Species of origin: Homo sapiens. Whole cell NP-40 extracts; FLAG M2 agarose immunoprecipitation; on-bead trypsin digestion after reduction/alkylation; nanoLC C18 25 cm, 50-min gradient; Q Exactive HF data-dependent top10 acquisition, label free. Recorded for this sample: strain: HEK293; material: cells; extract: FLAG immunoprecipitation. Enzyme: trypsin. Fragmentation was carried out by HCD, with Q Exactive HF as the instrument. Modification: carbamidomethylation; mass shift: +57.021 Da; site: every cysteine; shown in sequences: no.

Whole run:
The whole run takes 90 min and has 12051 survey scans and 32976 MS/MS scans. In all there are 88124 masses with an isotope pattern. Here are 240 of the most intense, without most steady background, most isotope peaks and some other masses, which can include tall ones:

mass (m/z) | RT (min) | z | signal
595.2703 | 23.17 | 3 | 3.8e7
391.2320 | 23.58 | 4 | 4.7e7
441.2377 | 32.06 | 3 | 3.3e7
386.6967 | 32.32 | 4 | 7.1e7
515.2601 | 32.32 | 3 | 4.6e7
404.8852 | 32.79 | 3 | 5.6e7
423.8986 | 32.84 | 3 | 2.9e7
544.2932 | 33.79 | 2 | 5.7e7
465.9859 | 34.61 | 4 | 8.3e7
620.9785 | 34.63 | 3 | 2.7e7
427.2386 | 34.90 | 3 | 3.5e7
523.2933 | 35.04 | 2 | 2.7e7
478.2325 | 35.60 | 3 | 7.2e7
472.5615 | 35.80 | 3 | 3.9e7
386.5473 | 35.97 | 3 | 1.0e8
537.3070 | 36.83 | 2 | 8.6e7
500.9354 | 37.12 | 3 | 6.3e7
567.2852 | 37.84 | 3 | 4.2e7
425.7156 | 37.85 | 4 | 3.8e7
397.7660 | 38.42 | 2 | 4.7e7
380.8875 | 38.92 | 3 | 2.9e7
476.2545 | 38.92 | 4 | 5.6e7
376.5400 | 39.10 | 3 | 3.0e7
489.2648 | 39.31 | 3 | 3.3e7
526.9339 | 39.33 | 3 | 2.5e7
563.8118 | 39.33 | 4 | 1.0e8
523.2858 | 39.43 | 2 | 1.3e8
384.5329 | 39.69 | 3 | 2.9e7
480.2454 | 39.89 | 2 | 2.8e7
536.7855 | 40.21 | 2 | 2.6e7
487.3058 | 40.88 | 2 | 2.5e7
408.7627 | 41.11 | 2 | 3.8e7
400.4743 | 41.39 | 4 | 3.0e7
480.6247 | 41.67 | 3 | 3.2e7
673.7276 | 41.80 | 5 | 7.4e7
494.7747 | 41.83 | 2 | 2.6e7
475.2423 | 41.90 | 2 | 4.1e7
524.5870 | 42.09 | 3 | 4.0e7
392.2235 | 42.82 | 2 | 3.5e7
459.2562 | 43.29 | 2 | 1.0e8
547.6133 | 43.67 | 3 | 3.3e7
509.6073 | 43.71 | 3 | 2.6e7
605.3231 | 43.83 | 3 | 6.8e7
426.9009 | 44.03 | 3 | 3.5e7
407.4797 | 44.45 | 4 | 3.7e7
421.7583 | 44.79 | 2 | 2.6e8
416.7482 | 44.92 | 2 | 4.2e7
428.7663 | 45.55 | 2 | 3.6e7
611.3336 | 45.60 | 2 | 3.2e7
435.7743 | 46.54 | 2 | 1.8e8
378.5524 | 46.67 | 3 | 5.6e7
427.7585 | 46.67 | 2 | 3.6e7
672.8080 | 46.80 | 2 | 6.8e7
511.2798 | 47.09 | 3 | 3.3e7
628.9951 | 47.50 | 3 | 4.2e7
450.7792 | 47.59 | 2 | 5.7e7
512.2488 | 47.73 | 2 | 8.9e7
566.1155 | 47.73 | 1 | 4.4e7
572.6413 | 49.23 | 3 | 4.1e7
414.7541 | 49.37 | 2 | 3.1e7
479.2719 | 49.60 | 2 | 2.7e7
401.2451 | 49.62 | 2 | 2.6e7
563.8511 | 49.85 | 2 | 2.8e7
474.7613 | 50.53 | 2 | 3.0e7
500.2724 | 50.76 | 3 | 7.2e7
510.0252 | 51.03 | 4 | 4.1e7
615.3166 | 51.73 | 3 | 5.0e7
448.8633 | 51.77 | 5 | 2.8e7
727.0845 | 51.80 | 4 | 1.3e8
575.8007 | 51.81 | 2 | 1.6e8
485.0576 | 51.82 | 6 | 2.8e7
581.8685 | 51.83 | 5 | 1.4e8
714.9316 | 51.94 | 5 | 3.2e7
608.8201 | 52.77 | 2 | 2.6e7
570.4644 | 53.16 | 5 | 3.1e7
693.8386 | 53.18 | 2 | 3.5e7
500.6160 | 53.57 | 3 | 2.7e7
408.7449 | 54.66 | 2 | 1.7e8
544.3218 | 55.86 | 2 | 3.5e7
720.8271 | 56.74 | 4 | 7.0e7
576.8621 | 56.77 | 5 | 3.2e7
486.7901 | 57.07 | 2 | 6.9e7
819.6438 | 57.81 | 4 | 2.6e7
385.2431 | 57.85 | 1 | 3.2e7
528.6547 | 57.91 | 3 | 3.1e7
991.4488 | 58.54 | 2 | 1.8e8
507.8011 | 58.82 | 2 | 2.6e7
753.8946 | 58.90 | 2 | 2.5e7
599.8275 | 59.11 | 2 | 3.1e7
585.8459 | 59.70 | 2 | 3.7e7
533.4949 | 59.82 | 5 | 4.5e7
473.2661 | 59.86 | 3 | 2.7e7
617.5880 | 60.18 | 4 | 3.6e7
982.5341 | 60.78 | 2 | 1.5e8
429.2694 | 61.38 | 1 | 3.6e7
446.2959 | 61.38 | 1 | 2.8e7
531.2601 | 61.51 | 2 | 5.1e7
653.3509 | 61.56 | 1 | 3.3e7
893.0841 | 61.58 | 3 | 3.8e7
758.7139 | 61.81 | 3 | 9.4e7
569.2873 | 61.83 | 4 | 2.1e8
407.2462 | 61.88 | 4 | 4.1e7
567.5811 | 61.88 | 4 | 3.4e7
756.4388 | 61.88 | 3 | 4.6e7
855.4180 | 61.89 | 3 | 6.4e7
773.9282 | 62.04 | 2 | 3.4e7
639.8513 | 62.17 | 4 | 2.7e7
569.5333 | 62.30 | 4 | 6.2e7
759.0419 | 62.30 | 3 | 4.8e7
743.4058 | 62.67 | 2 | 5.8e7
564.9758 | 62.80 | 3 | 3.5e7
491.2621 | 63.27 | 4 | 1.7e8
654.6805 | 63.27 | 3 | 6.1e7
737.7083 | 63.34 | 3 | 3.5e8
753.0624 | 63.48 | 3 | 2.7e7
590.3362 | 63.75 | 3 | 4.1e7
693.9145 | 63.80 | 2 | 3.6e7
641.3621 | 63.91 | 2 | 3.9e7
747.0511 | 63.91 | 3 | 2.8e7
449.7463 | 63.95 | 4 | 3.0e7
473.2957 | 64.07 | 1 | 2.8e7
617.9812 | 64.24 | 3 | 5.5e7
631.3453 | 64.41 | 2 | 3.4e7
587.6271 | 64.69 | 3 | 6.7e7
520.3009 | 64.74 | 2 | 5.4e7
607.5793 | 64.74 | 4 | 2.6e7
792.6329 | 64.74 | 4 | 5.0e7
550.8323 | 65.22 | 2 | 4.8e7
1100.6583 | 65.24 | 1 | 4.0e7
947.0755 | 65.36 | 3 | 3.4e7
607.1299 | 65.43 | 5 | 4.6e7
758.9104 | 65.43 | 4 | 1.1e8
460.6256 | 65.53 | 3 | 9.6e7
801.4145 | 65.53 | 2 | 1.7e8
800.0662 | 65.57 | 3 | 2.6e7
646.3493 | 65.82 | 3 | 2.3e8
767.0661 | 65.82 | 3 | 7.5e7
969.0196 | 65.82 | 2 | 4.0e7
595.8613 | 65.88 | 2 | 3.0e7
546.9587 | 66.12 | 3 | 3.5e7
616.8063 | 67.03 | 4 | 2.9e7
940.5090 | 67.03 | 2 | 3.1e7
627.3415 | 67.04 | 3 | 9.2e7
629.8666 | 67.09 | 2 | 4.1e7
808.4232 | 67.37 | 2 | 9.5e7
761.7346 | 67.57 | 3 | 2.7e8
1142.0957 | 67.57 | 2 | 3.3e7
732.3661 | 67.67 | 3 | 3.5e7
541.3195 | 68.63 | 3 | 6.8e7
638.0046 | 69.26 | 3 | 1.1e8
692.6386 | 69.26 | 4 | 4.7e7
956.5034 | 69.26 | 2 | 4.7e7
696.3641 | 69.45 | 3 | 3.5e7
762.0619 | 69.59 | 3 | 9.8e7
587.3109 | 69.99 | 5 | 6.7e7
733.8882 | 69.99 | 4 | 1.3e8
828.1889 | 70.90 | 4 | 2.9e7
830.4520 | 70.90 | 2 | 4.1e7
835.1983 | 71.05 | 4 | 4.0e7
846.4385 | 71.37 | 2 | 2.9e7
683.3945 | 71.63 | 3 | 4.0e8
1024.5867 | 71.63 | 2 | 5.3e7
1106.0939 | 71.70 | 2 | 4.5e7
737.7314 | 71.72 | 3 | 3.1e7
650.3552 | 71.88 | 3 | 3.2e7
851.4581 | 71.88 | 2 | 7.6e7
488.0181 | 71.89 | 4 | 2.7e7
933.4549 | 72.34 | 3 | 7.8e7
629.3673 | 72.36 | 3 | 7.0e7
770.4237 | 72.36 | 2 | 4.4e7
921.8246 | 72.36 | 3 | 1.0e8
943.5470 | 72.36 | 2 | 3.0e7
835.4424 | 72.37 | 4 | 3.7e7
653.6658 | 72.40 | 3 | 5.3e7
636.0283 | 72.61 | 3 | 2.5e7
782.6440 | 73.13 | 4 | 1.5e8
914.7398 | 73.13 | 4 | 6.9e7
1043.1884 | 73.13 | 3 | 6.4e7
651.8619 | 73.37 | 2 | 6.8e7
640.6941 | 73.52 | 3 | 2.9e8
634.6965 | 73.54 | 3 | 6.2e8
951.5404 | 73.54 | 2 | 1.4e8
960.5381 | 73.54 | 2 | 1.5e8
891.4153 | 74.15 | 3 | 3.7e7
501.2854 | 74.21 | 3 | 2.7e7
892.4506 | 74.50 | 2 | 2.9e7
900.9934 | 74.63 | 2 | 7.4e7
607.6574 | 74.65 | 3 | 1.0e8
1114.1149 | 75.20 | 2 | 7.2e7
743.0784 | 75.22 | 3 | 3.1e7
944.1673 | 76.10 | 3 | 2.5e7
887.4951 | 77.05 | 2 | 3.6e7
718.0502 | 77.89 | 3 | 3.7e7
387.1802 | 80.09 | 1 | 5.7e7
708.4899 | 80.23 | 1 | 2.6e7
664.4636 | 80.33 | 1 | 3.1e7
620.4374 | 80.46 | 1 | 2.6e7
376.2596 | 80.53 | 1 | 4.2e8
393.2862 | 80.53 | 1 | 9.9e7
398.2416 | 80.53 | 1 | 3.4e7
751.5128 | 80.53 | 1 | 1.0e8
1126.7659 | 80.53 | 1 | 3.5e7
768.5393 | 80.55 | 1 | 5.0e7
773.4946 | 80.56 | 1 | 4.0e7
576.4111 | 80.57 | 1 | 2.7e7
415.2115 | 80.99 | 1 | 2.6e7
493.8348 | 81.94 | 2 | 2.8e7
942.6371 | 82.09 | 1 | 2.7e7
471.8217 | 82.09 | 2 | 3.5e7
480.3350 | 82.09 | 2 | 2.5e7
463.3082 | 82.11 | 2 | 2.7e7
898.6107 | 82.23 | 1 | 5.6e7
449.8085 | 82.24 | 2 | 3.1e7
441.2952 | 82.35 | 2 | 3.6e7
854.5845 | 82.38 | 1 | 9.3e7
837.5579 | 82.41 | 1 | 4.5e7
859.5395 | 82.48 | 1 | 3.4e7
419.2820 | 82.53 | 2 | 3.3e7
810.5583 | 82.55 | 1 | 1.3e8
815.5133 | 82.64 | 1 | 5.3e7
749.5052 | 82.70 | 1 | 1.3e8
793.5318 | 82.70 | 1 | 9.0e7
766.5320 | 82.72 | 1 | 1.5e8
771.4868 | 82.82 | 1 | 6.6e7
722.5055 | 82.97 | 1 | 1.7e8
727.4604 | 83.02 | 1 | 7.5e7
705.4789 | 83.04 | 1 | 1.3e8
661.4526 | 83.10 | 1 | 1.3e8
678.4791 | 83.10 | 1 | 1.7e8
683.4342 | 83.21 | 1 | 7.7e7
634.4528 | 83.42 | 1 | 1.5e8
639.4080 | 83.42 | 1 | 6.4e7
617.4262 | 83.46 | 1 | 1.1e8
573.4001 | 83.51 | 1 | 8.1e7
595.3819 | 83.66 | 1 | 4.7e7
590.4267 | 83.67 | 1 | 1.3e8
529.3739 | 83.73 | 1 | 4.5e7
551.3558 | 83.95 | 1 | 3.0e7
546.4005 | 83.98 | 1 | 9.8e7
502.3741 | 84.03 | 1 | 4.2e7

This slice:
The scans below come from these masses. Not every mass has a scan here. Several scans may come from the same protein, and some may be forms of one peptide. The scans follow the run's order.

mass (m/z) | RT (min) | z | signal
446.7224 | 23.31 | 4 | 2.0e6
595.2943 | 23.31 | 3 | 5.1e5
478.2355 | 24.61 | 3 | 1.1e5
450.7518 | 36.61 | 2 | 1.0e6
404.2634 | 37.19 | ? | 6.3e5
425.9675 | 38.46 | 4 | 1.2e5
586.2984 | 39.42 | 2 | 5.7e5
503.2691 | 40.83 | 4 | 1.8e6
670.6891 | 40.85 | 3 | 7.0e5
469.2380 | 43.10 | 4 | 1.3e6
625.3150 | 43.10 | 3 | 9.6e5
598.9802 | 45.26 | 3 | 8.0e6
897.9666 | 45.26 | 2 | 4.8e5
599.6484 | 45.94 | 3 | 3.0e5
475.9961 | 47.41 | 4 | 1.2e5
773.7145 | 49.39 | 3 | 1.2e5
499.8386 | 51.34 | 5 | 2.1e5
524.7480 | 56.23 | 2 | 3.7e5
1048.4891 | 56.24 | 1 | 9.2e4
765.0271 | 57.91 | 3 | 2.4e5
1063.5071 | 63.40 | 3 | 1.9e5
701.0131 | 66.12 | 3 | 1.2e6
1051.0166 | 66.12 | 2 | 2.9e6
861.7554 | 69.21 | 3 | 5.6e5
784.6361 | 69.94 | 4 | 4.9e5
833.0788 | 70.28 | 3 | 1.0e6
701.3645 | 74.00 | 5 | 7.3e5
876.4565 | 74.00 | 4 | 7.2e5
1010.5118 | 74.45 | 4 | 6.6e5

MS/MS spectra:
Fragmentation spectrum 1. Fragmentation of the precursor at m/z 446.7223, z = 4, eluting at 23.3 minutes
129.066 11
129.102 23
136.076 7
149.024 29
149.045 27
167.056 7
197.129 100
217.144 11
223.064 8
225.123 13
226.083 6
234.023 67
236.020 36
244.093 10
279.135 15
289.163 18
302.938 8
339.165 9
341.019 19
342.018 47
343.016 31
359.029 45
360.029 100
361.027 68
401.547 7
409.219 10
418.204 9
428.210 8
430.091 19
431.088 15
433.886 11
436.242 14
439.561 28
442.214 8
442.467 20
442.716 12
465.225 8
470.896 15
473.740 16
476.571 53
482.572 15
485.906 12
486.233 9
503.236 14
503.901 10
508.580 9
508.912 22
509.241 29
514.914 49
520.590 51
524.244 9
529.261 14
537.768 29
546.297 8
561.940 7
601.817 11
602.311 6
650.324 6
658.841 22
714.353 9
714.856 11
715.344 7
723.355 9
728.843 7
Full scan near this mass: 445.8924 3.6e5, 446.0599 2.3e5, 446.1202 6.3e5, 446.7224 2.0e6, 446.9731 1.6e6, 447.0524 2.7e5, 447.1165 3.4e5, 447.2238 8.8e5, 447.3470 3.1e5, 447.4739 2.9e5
Assignment: (pyro)-QLNENKQERDKENR
Est. probability: 0.99
Source protein: Splicing factor U2AF 65 kDa subunit (U2AF2, P26368)
Peak labels: 289.163: y2 | 418.204: y3 | 546.297: y4 | 409.219: y6²⁺ | 473.740: y7²⁺ | 537.768: y8²⁺ | 601.817: y9²⁺ | 401.547: y9³⁺ | 658.841: y10²⁺ | 439.561: y10³⁺ | 723.355: y11²⁺ | 482.572: y11³⁺ | 520.590: y12³⁺ | 225.123: b2 | 339.165: b3 | 465.225: y7-NH3²⁺ | 529.261: y8-NH3²⁺ | 650.324: y10-NH3²⁺ | 714.353: y11-H2O²⁺ | 714.856: y11-NH3²⁺ | 197.129: a2 | 442.214: prec-H2O⁴⁺ | 442.467: prec-NH3⁴⁺ | 486.233: internal NENK | 442.716: prec-NH3⁴⁺ isotope

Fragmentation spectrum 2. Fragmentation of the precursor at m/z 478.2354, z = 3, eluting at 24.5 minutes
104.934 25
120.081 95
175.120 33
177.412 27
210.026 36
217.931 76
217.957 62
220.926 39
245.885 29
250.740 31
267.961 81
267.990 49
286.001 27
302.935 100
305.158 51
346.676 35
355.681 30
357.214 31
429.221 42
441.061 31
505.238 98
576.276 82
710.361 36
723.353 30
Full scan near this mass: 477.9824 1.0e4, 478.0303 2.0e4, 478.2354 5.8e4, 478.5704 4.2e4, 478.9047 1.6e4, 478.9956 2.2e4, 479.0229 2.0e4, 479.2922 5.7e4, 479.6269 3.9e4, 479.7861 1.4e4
Assignment: RIHSDTFASGGER
Est. probability: 0.90
Source protein: TGF-beta-activated kinase 1 and MAP3K7-binding protein 1 (TAB1, Q15750)
Peak labels: 175.120: y1 | 505.238: y5 | 576.276: y6 | 723.353: y7 | 305.158: b5²⁺ | 710.361: b6 | 355.681: b6²⁺ | 429.221: b7²⁺ | 346.676: b6-H2O²⁺ | 120.081: Imm-F

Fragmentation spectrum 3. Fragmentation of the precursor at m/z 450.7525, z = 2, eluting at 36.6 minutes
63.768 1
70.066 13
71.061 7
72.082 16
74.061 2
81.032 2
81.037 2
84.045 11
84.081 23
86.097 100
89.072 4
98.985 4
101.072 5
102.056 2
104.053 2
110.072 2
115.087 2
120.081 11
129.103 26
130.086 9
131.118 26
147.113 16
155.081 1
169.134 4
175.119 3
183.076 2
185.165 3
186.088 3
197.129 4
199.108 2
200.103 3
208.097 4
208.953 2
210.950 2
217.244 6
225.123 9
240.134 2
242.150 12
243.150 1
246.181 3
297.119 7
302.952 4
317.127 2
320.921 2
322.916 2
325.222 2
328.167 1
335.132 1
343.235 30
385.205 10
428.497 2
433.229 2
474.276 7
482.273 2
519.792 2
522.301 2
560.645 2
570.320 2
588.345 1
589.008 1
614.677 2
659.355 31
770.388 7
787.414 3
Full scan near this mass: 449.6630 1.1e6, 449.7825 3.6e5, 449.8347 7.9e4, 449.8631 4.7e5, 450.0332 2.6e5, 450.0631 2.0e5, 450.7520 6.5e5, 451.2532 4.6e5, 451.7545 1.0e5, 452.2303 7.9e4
Assignment: LQGQMPVK
Est. probability: 0.99
Source protein: Histone acetyltransferase KAT6A (KAT6A, Q92794)
Peak labels: 147.113: y1 | 246.181: y2 | 343.235: y3 | 474.276: y4 | 659.355: y6 | 787.414: y7 | 242.150: b2 | 129.103: y1-H2O | 130.086: y1-NH3 | 325.222: y3-H2O | 770.388: y7-NH3 | 225.123: b2-NH3 | 169.134: internal PV-CO | 186.088: internal QG | 197.129: internal PV | 317.127: internal GQM | 328.167: internal MPV | 70.066: Imm-P | 72.082: Imm-V | 84.045: Imm-Q-NH3 | 84.081: Imm-K-NH3 | 86.097: Imm-L/I | 101.072: Imm-Q | 104.053: Imm-M

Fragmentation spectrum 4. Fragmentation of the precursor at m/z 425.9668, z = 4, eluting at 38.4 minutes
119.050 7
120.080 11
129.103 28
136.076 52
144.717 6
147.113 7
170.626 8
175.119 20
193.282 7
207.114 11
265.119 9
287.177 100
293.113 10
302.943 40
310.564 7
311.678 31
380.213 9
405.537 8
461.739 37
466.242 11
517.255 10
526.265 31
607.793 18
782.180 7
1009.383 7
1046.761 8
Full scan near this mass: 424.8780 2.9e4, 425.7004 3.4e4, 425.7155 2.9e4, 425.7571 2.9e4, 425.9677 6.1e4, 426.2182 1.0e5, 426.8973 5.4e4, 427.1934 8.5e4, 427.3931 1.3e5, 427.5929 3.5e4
Assignment: RKMAYEYADERLR
Est. probability: 0.90
Source protein: Small ribosomal subunit protein uS14m (MRPS14, O60783)
Peak labels: 175.119: y1 | 287.177: y4²⁺ | 380.213: y6²⁺ | 461.739: y7²⁺ | 526.265: y8²⁺ | 607.793: y9²⁺ | 405.537: y9³⁺ | 517.255: y8-H2O²⁺ | 265.119: internal YE-CO | 293.113: internal YE | 136.076: Imm-Y

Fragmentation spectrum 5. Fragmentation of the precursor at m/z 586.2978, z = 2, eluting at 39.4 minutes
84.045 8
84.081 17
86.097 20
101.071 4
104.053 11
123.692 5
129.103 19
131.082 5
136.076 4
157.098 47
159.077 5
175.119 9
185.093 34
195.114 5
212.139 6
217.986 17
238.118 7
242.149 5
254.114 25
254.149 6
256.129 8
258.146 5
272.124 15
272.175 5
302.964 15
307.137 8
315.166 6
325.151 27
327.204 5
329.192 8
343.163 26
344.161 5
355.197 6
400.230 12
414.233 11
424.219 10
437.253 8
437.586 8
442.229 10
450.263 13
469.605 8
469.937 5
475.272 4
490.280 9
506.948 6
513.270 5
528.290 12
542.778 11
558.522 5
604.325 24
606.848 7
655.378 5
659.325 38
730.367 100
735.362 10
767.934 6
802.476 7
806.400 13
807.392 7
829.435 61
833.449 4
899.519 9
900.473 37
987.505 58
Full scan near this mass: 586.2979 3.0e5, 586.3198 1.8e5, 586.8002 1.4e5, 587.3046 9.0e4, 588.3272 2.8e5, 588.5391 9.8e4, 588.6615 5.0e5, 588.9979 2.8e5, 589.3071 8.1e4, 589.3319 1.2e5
Assignment: SPSAVAMQAGPR
Est. probability: 0.99
Source protein: Histone acetyltransferase KAT6A (KAT6A, Q92794)
Peak labels: 175.119: y1 | 272.175: y2 | 329.192: y3 | 400.230: y4 | 528.290: y5 | 659.325: y6 | 730.367: y7 | 829.435: y8 | 900.473: y9 | 987.505: y10 | 542.778: y11²⁺ | 185.093: b2 | 272.124: b3 | 343.163: b4 | 442.229: b5 | 513.270: b6 | 254.114: b3-H2O | 325.151: b4-H2O | 424.219: b5-H2O | 157.098: a2 | 315.166: a4 | 414.233: a5 | 131.082: internal SA-CO | 159.077: internal SA | 238.118: internal PSA-H2O | 242.149: internal AVA | 256.129: internal PSA | 258.146: internal SAV | 355.197: internal PSAV | 84.045: Imm-Q-NH3 | 101.071: Imm-Q | 104.053: Imm-M

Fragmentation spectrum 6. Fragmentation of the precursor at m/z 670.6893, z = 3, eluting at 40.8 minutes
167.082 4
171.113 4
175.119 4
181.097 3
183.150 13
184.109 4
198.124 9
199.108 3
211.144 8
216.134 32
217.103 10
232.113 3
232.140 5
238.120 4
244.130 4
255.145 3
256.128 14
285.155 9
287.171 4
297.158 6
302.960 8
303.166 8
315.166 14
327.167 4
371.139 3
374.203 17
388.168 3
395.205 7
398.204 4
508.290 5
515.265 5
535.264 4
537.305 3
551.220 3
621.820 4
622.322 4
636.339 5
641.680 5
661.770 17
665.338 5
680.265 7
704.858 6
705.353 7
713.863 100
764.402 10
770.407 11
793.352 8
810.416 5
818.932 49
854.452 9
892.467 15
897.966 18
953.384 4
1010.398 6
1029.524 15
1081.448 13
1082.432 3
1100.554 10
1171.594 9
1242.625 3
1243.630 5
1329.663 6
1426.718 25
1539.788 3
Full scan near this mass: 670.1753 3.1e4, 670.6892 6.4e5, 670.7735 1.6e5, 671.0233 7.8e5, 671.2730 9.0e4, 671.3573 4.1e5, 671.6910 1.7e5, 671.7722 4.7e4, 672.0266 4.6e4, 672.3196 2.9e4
Assignment: SKSAPLPSAAAHQQQLYGR
Est. probability: 0.99
Source protein: Histone acetyltransferase KAT6A (KAT6A, Q92794)
Peak labels: 175.119: y1 | 232.140: y2 | 395.205: y3 | 508.290: y4 | 636.339: y5 | 764.402: y6 | 892.467: y7 | 1029.524: y8 | 515.265: y8²⁺ | 1100.554: y9 | 1171.594: y10 | 1242.625: y11 | 621.820: y11²⁺ | 1329.663: y12 | 665.338: y12²⁺ | 1426.718: y13 | 713.863: y13²⁺ | 1539.788: y14 | 770.407: y14²⁺ | 818.932: y15²⁺ | 854.452: y16²⁺ | 897.966: y17²⁺ | 641.680: y18³⁺ | 216.134: b2 | 303.166: b3 | 374.203: b4 | 704.858: y13-H2O²⁺ | 705.353: y13-NH3²⁺ | 810.416: y15-NH3²⁺ | 198.124: b2-H2O | 199.108: b2-NH3 | 285.155: b3-H2O | 183.150: internal PL-CO | 211.144: internal PL | 238.120: internal SAP-H2O | 256.128: internal SAP | 287.171: internal KSA | 327.167: internal PSAA | 398.204: internal PSAAA | 535.264: internal PSAAAH | 537.305: internal PLPSAA | 622.322: y11²⁺ isotope | 1243.630: y11 isotope

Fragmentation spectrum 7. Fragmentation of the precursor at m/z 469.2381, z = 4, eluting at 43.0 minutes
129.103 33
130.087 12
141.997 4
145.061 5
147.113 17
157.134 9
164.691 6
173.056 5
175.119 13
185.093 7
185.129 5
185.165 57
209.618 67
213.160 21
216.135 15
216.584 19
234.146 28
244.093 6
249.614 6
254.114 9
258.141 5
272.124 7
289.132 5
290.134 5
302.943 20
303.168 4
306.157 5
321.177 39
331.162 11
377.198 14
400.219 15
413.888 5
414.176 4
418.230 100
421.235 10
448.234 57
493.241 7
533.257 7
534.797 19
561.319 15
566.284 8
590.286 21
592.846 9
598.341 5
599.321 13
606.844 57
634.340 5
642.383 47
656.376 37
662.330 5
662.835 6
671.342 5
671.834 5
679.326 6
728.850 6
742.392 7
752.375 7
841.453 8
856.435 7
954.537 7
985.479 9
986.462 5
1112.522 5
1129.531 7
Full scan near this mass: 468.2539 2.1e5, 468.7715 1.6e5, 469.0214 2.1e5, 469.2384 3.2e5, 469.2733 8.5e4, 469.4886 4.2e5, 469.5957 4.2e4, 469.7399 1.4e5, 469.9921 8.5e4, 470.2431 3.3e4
Assignment: VLSKEFHLNESGDPSSK
Est. probability: 0.99
Source protein: Protein SET (SET, Q01105)
Peak labels: 147.113: y1 | 234.146: y2 | 321.177: y3 | 418.230: y4 | 209.618: y4²⁺ | 533.257: y5 | 590.286: y6 | 213.160: b2 | 841.453: b7 | 421.235: b7²⁺ | 954.537: b8 | 534.797: b9²⁺ | 599.321: b10²⁺ | 671.342: b12²⁺ | 728.850: b13²⁺ | 129.103: y1-H2O | 130.087: y1-NH3 | 216.135: y2-H2O | 303.168: y3-H2O | 400.219: y4-H2O | 662.330: b12-H2O²⁺ | 662.835: b12-NH3²⁺ | 185.165: a2 | 145.061: internal SG | 173.056: internal GD | 185.093: internal PS | 244.093: internal NE | 254.114: internal PSS-H2O | 272.124: internal PSS | 414.176: internal EFH

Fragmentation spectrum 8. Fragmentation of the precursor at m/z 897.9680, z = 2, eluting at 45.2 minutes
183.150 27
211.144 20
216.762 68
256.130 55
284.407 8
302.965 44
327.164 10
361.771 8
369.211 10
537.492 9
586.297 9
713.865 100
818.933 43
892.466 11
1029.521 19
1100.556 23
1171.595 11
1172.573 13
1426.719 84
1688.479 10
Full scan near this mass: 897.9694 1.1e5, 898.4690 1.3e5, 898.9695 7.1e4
Relative to scan 6, the neutral mass is about 215.12 Da lighter. Shared peaks include that scan's y7, y8, y9, y10, y13, y13²⁺ and y15²⁺.
Assignment: SAPLPSAAAHQQQLYGR
Est. probability: 0.90
Source protein: Histone acetyltransferase KAT6A (KAT6A, Q92794)
Peak labels: 892.466: y7 | 1029.521: y8 | 1100.556: y9 | 1171.595: y10 | 586.297: y10²⁺ | 1426.719: y13 | 713.865: y13²⁺ | 818.933: y15²⁺ | 256.130: b3 | 369.211: b4 | 183.150: internal PL-CO | 211.144: internal PL | 327.164: internal PSAA

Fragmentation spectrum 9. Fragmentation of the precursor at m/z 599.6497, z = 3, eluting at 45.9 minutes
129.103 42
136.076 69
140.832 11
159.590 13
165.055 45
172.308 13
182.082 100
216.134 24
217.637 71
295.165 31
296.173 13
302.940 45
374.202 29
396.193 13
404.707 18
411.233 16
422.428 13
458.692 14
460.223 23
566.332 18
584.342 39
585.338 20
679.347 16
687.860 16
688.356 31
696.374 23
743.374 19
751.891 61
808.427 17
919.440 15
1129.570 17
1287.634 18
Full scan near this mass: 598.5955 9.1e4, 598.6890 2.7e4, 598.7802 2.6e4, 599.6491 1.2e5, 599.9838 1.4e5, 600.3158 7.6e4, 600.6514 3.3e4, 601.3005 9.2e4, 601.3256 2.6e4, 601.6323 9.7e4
Relative to scan 6, the neutral mass is about 213.12 Da lighter. The peaks in common include scan 6's b2 and b4. Moved by the same mass: scan 6's y3 to 182.082 (y1 here), y4 to 295.165 (y2 here), y7 to 679.347 (y5 here).
Assignment: SKSAPLPSAAAHQQQLY
Est. probability: 0.90
Source protein: Histone acetyltransferase KAT6A (KAT6A, Q92794)
Peak labels: 182.082: y1 | 295.165: y2 | 679.347: y5 | 216.134: b2 | 374.202: b4 | 584.342: b6 | 687.860: b14²⁺ | 751.891: b15²⁺ | 808.427: b16²⁺ | 566.332: b6-H2O | 411.233: b9-H2O²⁺ | 743.374: b15-NH3²⁺ | 136.076: Imm-Y

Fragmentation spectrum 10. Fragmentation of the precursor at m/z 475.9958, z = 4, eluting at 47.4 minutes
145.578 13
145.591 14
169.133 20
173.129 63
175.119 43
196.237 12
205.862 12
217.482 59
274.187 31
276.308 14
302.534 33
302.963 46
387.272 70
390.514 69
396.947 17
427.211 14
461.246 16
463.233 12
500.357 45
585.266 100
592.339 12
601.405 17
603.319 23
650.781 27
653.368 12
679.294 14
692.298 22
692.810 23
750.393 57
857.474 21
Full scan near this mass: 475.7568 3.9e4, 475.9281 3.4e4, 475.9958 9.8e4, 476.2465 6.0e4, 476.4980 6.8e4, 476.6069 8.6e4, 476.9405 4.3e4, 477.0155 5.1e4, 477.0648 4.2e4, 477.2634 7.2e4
Assignment: ARFCPRHEDMTLLVR
Est. probability: 0.99
Source protein: TGF-beta-activated kinase 1 and MAP3K7-binding protein 1 (TAB1, Q15750)
Peak labels: 175.119: y1 | 274.187: y2 | 387.272: y3 | 500.357: y4 | 601.405: y5 | 463.233: b7²⁺ | 585.266: b9²⁺ | 390.514: b9³⁺ | 650.781: b10²⁺ | 692.298: b11-H2O²⁺

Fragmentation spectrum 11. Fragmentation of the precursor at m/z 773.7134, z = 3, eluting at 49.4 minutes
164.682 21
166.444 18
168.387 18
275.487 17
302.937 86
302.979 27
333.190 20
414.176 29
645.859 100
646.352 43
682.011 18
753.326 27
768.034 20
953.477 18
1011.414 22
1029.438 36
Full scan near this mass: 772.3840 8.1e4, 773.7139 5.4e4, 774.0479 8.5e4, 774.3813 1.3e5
Assignment: EFHLNESGDPSSKSTEIKWK
Est. probability: 0.60
Other contenders: none of these, probability 0.40
Source protein: Protein SET (SET, Q01105), if the peptide is right
Peak labels: 333.190: y2 | 645.859: y11²⁺ | 953.477: y17²⁺ | 414.176: b3 | 1029.438: b9 | 753.326: b6-NH3 | 1011.414: b9-H2O | 768.034: prec-NH3³⁺

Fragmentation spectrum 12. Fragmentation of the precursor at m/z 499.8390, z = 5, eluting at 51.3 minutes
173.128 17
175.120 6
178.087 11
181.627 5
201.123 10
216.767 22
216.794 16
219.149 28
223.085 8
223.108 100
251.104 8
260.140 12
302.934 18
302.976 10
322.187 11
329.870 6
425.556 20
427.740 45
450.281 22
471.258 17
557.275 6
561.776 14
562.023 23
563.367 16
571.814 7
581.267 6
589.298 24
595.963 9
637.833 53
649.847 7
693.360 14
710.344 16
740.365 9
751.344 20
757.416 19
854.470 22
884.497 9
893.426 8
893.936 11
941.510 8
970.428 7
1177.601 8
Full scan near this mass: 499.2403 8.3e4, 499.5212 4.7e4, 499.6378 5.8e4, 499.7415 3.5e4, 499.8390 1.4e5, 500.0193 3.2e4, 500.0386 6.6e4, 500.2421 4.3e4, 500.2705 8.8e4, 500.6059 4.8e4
Assignment: SYSADGKGTESHPPEDSWLKFR with an M+1 precursor
Est. probability: 0.90
Source protein: TGF-beta-activated kinase 1 and MAP3K7-binding protein 1 (TAB1, Q15750)
Peak labels: 175.120: y1 | 322.187: y2 | 450.281: y3 | 563.367: y4 | 1177.601: y9 | 589.298: y9²⁺ | 637.833: y10²⁺ | 425.556: y10³⁺ | 893.426: y15²⁺ | 595.963: y15³⁺ | 251.104: b2 | 223.108: a2 | 893.936: y15²⁺ isotope

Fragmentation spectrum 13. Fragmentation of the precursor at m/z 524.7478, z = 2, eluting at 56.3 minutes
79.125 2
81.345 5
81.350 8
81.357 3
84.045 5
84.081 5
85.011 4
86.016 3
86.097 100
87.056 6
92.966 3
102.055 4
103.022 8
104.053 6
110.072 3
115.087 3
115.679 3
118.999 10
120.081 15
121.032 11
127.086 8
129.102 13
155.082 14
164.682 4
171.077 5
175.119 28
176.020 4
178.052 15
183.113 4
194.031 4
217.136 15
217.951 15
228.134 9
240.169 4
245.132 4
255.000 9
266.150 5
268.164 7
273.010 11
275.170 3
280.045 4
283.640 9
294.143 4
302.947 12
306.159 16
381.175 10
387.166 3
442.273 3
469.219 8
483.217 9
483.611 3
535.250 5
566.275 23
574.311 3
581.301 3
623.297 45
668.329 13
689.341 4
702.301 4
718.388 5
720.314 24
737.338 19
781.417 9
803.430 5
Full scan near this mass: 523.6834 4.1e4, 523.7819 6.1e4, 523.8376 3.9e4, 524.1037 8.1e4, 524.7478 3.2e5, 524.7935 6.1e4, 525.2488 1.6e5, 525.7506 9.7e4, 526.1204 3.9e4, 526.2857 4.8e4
Assignment: (pyro)-QSLNGPYMR
Est. probability: 0.99
Source protein: Histone acetyltransferase KAT6A (KAT6A, Q92794)
Peak labels: 175.119: y1 | 306.159: y2 | 469.219: y3 | 566.275: y4 | 283.640: y4²⁺ | 623.297: y5 | 737.338: y6 | 483.217: b5 | 720.314: y6-NH3 | 294.143: b3-H2O | 84.045: a1 | 171.077: a2 | 127.086: internal GP-CO | 155.082: internal GP | 228.134: internal LN | 86.097: Imm-L/I | 87.056: Imm-N | 104.053: Imm-M

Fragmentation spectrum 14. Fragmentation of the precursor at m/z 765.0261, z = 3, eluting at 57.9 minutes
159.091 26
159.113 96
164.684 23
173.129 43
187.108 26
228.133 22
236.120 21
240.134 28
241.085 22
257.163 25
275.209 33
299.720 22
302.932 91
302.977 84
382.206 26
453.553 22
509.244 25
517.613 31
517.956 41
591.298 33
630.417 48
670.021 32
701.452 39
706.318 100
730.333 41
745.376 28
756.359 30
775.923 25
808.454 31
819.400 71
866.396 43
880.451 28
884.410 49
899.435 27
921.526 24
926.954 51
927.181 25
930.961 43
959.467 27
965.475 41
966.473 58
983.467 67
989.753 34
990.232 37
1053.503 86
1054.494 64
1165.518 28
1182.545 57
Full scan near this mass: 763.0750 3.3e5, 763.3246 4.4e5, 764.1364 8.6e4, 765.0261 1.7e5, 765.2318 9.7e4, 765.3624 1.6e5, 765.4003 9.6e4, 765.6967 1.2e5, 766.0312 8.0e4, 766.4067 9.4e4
Assignment: EDVKEEPGVQESFLDANMQK
Est. probability: 0.90
Source protein: Histone acetyltransferase KAT6A (KAT6A, Q92794)
Peak labels: 591.298: y5 | 706.318: y6 | 819.400: y7 | 966.473: y8 | 1053.503: y9 | 1182.545: y10 | 730.333: b6 | 884.410: b8 | 983.467: b9 | 257.163: y2-H2O | 1165.518: y10-NH3 | 866.396: b8-H2O | 382.206: internal PGVQ

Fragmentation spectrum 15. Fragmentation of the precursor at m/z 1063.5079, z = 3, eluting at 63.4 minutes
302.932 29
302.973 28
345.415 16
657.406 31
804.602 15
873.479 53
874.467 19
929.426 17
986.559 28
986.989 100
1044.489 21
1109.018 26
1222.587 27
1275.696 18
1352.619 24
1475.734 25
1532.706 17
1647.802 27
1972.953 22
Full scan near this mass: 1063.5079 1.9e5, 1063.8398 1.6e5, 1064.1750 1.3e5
Assignment: GINSNSTANLEDPEVGDAESMAISEPIKGSR
Est. probability: 0.90
Source protein: Paraneoplastic antigen-like protein 8A (PNMA8A, Q86V59)
Peak labels: 657.406: y6 | 873.479: y8 | 986.559: y9 | 1275.696: y12 | 1475.734: y14 | 1647.802: y16 | 1972.953: y19 | 986.989: y19²⁺ | 1044.489: y20²⁺ | 1109.018: y21²⁺ | 1222.587: y23²⁺

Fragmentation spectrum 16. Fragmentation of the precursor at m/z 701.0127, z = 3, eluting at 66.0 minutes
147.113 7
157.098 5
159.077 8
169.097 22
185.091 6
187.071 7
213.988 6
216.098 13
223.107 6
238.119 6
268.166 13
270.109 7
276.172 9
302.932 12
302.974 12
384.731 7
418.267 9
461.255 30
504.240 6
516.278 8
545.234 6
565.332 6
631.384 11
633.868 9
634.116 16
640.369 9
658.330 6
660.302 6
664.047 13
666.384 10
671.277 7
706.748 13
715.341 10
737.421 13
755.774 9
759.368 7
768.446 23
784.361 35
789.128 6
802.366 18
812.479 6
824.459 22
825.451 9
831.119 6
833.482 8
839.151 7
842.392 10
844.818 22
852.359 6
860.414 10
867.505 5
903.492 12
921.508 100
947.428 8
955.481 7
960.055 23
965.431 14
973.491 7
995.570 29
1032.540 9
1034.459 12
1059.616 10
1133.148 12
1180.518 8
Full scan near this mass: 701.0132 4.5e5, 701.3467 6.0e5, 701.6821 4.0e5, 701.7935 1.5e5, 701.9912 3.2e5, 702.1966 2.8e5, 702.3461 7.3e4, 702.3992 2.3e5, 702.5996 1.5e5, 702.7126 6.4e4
Assignment: IPGDFGAGSYSQPSATFSLAK
Est. probability: 0.98
Source protein: Histone acetyltransferase KAT6A (KAT6A, Q92794)
Peak labels: 147.113: y1 | 418.267: y4 | 565.332: y5 | 666.384: y6 | 737.421: y7 | 824.459: y8 | 921.508: y9 | 461.255: y9²⁺ | 268.166: b3 | 658.330: b7 | 715.341: b8 | 802.366: b9 | 965.431: b10 | 1180.518: b12 | 903.492: y9-H2O | 1032.540: y10-NH3 | 516.278: y10-H2O²⁺ | 784.361: b9-H2O | 947.428: b10-H2O | 1034.459: b11-H2O | 157.098: internal PS-CO | 159.077: internal SA | 185.091: internal PS | 216.098: internal SQ | 270.109: internal PGD | 545.234: internal PGDFGA

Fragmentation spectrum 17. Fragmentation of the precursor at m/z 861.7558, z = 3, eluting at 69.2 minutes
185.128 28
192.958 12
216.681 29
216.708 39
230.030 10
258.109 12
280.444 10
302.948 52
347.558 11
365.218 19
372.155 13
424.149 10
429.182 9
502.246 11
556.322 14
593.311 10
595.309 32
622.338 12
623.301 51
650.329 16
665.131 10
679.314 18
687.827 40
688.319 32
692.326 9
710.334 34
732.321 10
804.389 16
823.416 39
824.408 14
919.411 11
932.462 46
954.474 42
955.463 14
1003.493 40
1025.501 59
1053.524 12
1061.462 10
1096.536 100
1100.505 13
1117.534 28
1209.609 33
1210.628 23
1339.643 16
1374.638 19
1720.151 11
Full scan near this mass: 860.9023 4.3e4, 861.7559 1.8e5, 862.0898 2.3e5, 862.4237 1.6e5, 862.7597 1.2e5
Assignment: ALEAAHGPGQANQEIAAMIDTEFAK
Est. probability: 0.99
Source protein: TGF-beta-activated kinase 1 and MAP3K7-binding protein 1 (TAB1, Q15750)
Peak labels: 365.218: y3 | 595.309: y5 | 710.334: y6 | 823.416: y7 | 954.474: y8 | 1025.501: y9 | 1096.536: y10 | 1209.609: y11 | 185.128: b2 | 593.311: b6 | 650.329: b7 | 804.389: b9 | 932.462: b10 | 1003.493: b11 | 502.246: b11²⁺ | 1117.534: b12 | 623.301: b13²⁺ | 1374.638: b14 | 687.827: b14²⁺ | 692.326: y6-H2O | 1100.505: b12-NH3 | 679.314: b14-NH3²⁺ | 258.109: internal QE

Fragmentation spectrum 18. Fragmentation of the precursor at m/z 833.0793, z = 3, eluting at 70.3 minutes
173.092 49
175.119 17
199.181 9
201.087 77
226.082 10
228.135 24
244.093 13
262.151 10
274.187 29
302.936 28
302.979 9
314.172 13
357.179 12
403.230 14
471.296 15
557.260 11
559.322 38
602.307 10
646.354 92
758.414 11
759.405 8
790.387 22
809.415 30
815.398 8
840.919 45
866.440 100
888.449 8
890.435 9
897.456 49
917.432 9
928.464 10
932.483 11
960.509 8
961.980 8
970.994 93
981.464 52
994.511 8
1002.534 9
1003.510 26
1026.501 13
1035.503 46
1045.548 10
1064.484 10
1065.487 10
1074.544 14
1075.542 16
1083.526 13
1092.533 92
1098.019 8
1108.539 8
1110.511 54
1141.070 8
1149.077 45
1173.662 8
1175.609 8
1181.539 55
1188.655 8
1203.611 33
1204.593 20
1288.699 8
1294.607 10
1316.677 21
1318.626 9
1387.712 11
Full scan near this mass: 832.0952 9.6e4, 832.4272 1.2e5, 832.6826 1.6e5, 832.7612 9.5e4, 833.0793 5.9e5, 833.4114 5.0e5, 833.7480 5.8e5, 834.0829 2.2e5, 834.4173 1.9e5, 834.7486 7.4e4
Assignment: AELNEFLTRELAEDGYSGVEVR
Est. probability: 0.99
Source protein: Small ribosomal subunit protein uS3 (RPS3, P23396)
Peak labels: 175.119: y1 | 274.187: y2 | 403.230: y3 | 559.322: y5 | 646.354: y6 | 809.415: y7 | 866.440: y8 | 981.464: y9 | 1110.511: y10 | 1181.539: y11 | 1294.607: y12 | 790.387: y14²⁺ | 840.919: y15²⁺ | 897.456: y16²⁺ | 970.994: y17²⁺ | 1035.503: y18²⁺ | 1092.533: y19²⁺ | 1149.077: y20²⁺ | 201.087: b2 | 314.172: b3 | 557.260: b5 | 1074.544: b9 | 1203.611: b10 | 602.307: b10²⁺ | 1316.677: b11 | 1387.712: b12 | 888.449: y16-H2O²⁺ | 961.980: y17-H2O²⁺ | 1026.501: y18-H2O²⁺ | 1083.526: y19-H2O²⁺ | 1204.593: y21-H2O²⁺ | 917.432: b16-H2O²⁺ | 173.092: a2 | 1175.609: a10 | 1288.699: a11 | 226.082: internal NE-H2O | 228.135: internal LN | 244.093: internal NE | 357.179: internal ELN | 1075.542: b9 isotope

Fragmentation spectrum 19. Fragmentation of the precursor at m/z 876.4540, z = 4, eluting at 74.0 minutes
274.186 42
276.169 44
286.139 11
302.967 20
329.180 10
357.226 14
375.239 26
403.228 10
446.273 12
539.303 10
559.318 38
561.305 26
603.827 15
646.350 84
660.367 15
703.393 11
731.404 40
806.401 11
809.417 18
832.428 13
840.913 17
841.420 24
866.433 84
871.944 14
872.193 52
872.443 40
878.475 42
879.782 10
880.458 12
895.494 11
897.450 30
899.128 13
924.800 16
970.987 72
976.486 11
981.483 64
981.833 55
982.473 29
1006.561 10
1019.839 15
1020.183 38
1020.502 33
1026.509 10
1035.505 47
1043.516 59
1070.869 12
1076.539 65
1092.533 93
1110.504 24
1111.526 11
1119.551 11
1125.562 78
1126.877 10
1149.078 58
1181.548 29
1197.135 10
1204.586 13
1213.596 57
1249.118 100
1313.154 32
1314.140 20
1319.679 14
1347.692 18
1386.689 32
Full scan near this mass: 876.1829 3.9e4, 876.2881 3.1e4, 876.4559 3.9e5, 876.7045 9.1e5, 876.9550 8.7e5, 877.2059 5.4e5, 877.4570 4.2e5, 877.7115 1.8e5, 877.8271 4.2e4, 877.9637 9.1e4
Relative to scan 18, this peptide measures about 1005.57 Da heavier. The peaks in common include that scan's y10, y11, y15²⁺, y16²⁺, y17²⁺, y18²⁺, y19²⁺ and y20²⁺.
Assignment: KFVADGIFKAELNEFLTRELAEDGYSGVEVR
Est. probability: 0.99
Source protein: Small ribosomal subunit protein uS3 (RPS3, P23396)
Peak labels: 274.186: y2 | 403.228: y3 | 559.318: y5 | 646.350: y6 | 809.417: y7 | 866.433: y8 | 1110.504: y10 | 1181.548: y11 | 840.913: y15²⁺ | 897.450: y16²⁺ | 970.987: y17²⁺ | 1035.505: y18²⁺ | 1092.533: y19²⁺ | 1149.078: y20²⁺ | 1213.596: y21²⁺ | 1249.118: y22²⁺ | 1313.154: y23²⁺ | 1386.689: y24²⁺ | 924.800: y24³⁺ | 1019.839: y27³⁺ | 1043.516: y28³⁺ | 1076.539: y29³⁺ | 1125.562: y30³⁺ | 276.169: b2 | 375.239: b3 | 446.273: b4 | 561.305: b5 | 731.404: b7 | 878.475: b8 | 1006.561: b9 | 539.303: b10²⁺ | 603.827: b11²⁺ | 660.367: b12²⁺ | 1197.135: b21²⁺ | 879.782: b23³⁺ | 1347.692: b24²⁺ | 1026.509: y18-H2O²⁺ | 1204.586: y21-H2O²⁺ | 357.226: b3-H2O | 871.944: prec-H2O⁴⁺ | 872.193: prec-NH3⁴⁺ | 286.139: internal VAD | 329.180: internal KAE | 841.420: y15²⁺ isotope | 872.443: prec-NH3⁴⁺ isotope

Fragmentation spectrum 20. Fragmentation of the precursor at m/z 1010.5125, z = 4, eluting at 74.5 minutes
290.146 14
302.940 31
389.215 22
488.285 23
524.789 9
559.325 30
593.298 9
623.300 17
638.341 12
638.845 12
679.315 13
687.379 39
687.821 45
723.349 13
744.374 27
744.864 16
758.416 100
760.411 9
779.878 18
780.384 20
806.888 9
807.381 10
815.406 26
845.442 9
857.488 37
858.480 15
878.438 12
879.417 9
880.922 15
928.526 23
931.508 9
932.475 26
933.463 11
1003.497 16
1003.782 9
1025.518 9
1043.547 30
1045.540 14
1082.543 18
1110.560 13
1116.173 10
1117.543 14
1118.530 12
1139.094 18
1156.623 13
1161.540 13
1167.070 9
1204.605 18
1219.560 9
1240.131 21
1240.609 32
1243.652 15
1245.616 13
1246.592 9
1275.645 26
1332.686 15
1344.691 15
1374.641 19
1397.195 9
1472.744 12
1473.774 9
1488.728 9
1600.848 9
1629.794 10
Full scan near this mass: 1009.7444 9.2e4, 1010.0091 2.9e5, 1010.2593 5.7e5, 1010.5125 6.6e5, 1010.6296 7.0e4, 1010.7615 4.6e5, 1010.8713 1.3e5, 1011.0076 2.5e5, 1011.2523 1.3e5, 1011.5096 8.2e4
Assignment: ALEAAHGPGQANQEIAAMIDTEFAKQTSLDAVAQAVVDR with an M+2 precursor
Est. probability: 0.99
Source protein: TGF-beta-activated kinase 1 and MAP3K7-binding protein 1 (TAB1, Q15750)
Peak labels: 290.146: y2 | 389.215: y3 | 488.285: y4 | 559.325: y5 | 687.379: y6 | 758.416: y7 | 857.488: y8 | 928.526: y9 | 1043.547: y10 | 1156.623: y11 | 1243.652: y12 | 1344.691: y13 | 1472.744: y14 | 1600.848: y15 | 1082.543: y20²⁺ | 1139.094: y21²⁺ | 1204.605: y22²⁺ | 1240.131: y23²⁺ | 1275.645: y24²⁺ | 593.298: b6 | 932.475: b10 | 1003.497: b11 | 1117.543: b12 | 1245.616: b13 | 623.300: b13²⁺ | 1374.641: b14 | 687.821: b14²⁺ | 744.374: b15²⁺ | 779.878: b16²⁺ | 1629.794: b17 | 815.406: b17²⁺ | 880.922: b18²⁺ | 1025.518: y10-H2O | 679.315: b14-NH3²⁺ | 806.888: b17-NH3²⁺ | 1488.728: b29-H2O²⁺ | 780.384: b16²⁺ isotope

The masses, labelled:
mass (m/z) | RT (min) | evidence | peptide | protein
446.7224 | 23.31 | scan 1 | (pyro)-QLNENKQERDKENR | U2AF2
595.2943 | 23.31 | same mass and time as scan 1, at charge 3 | (pyro)-QLNENKQERDKENR | U2AF2
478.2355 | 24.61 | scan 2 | RIHSDTFASGGER | TAB1
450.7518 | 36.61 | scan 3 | LQGQMPVK | KAT6A
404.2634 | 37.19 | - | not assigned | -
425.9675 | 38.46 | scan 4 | RKMAYEYADERLR | MRPS14
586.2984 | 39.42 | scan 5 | SPSAVAMQAGPR | KAT6A
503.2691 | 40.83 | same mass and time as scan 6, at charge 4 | SKSAPLPSAAAHQQQLYGR | KAT6A
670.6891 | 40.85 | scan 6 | SKSAPLPSAAAHQQQLYGR | KAT6A
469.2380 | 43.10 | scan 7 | VLSKEFHLNESGDPSSK | SET
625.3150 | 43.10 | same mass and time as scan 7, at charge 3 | VLSKEFHLNESGDPSSK | SET
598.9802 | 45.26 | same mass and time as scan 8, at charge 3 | SAPLPSAAAHQQQLYGR | KAT6A
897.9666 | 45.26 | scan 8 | SAPLPSAAAHQQQLYGR | KAT6A
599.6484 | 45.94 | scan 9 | SKSAPLPSAAAHQQQLY | KAT6A
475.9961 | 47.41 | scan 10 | ARFCPRHEDMTLLVR | TAB1
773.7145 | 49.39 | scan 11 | EFHLNESGDPSSKSTEIKWK (uncertain) | SET, if the peptide is right
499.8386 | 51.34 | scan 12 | SYSADGKGTESHPPEDSWLKFR with an M+1 precursor | TAB1
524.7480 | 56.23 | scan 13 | (pyro)-QSLNGPYMR | KAT6A
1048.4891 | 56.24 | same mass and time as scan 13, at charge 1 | (pyro)-QSLNGPYMR | KAT6A
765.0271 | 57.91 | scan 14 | EDVKEEPGVQESFLDANMQK | KAT6A
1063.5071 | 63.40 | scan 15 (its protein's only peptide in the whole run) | GINSNSTANLEDPEVGDAESMAISEPIKGSR | PNMA8A (rests on one peptide)
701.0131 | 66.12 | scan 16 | IPGDFGAGSYSQPSATFSLAK | KAT6A
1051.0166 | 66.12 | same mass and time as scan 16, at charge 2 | IPGDFGAGSYSQPSATFSLAK | KAT6A
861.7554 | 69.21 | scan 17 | ALEAAHGPGQANQEIAAMIDTEFAK | TAB1
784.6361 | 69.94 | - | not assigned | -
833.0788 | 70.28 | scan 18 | AELNEFLTRELAEDGYSGVEVR | RPS3
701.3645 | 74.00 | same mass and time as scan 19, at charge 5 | KFVADGIFKAELNEFLTRELAEDGYSGVEVR | RPS3
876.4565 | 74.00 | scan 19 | KFVADGIFKAELNEFLTRELAEDGYSGVEVR | RPS3
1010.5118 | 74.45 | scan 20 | ALEAAHGPGQANQEIAAMIDTEFAKQTSLDAVAQAVVDR with an M+2 precursor | TAB1

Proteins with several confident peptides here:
- Scans 2, 10, 12, 17 and 20: 5 peptides of TGF-beta-activated kinase 1 and MAP3K7-binding protein 1 (TAB1, Q15750). These scans cover residues 36-57, 295-333 and 336-363 of its 504 residues.
- Scans 3, 5, 6, 8, 9, 13, 14 and 16: 8 peptides of Histone acetyltransferase KAT6A (KAT6A, Q92794). These scans cover residues 1339-1358, 1735-1755, 1845-1852, 1859-1889 and 1995-2003 of its 2004 residues.
- Scans 18 and 19: 2 peptides of Small ribosomal subunit protein uS3 (RPS3, P23396). These scans cover residues 10-40 of its 243 residues.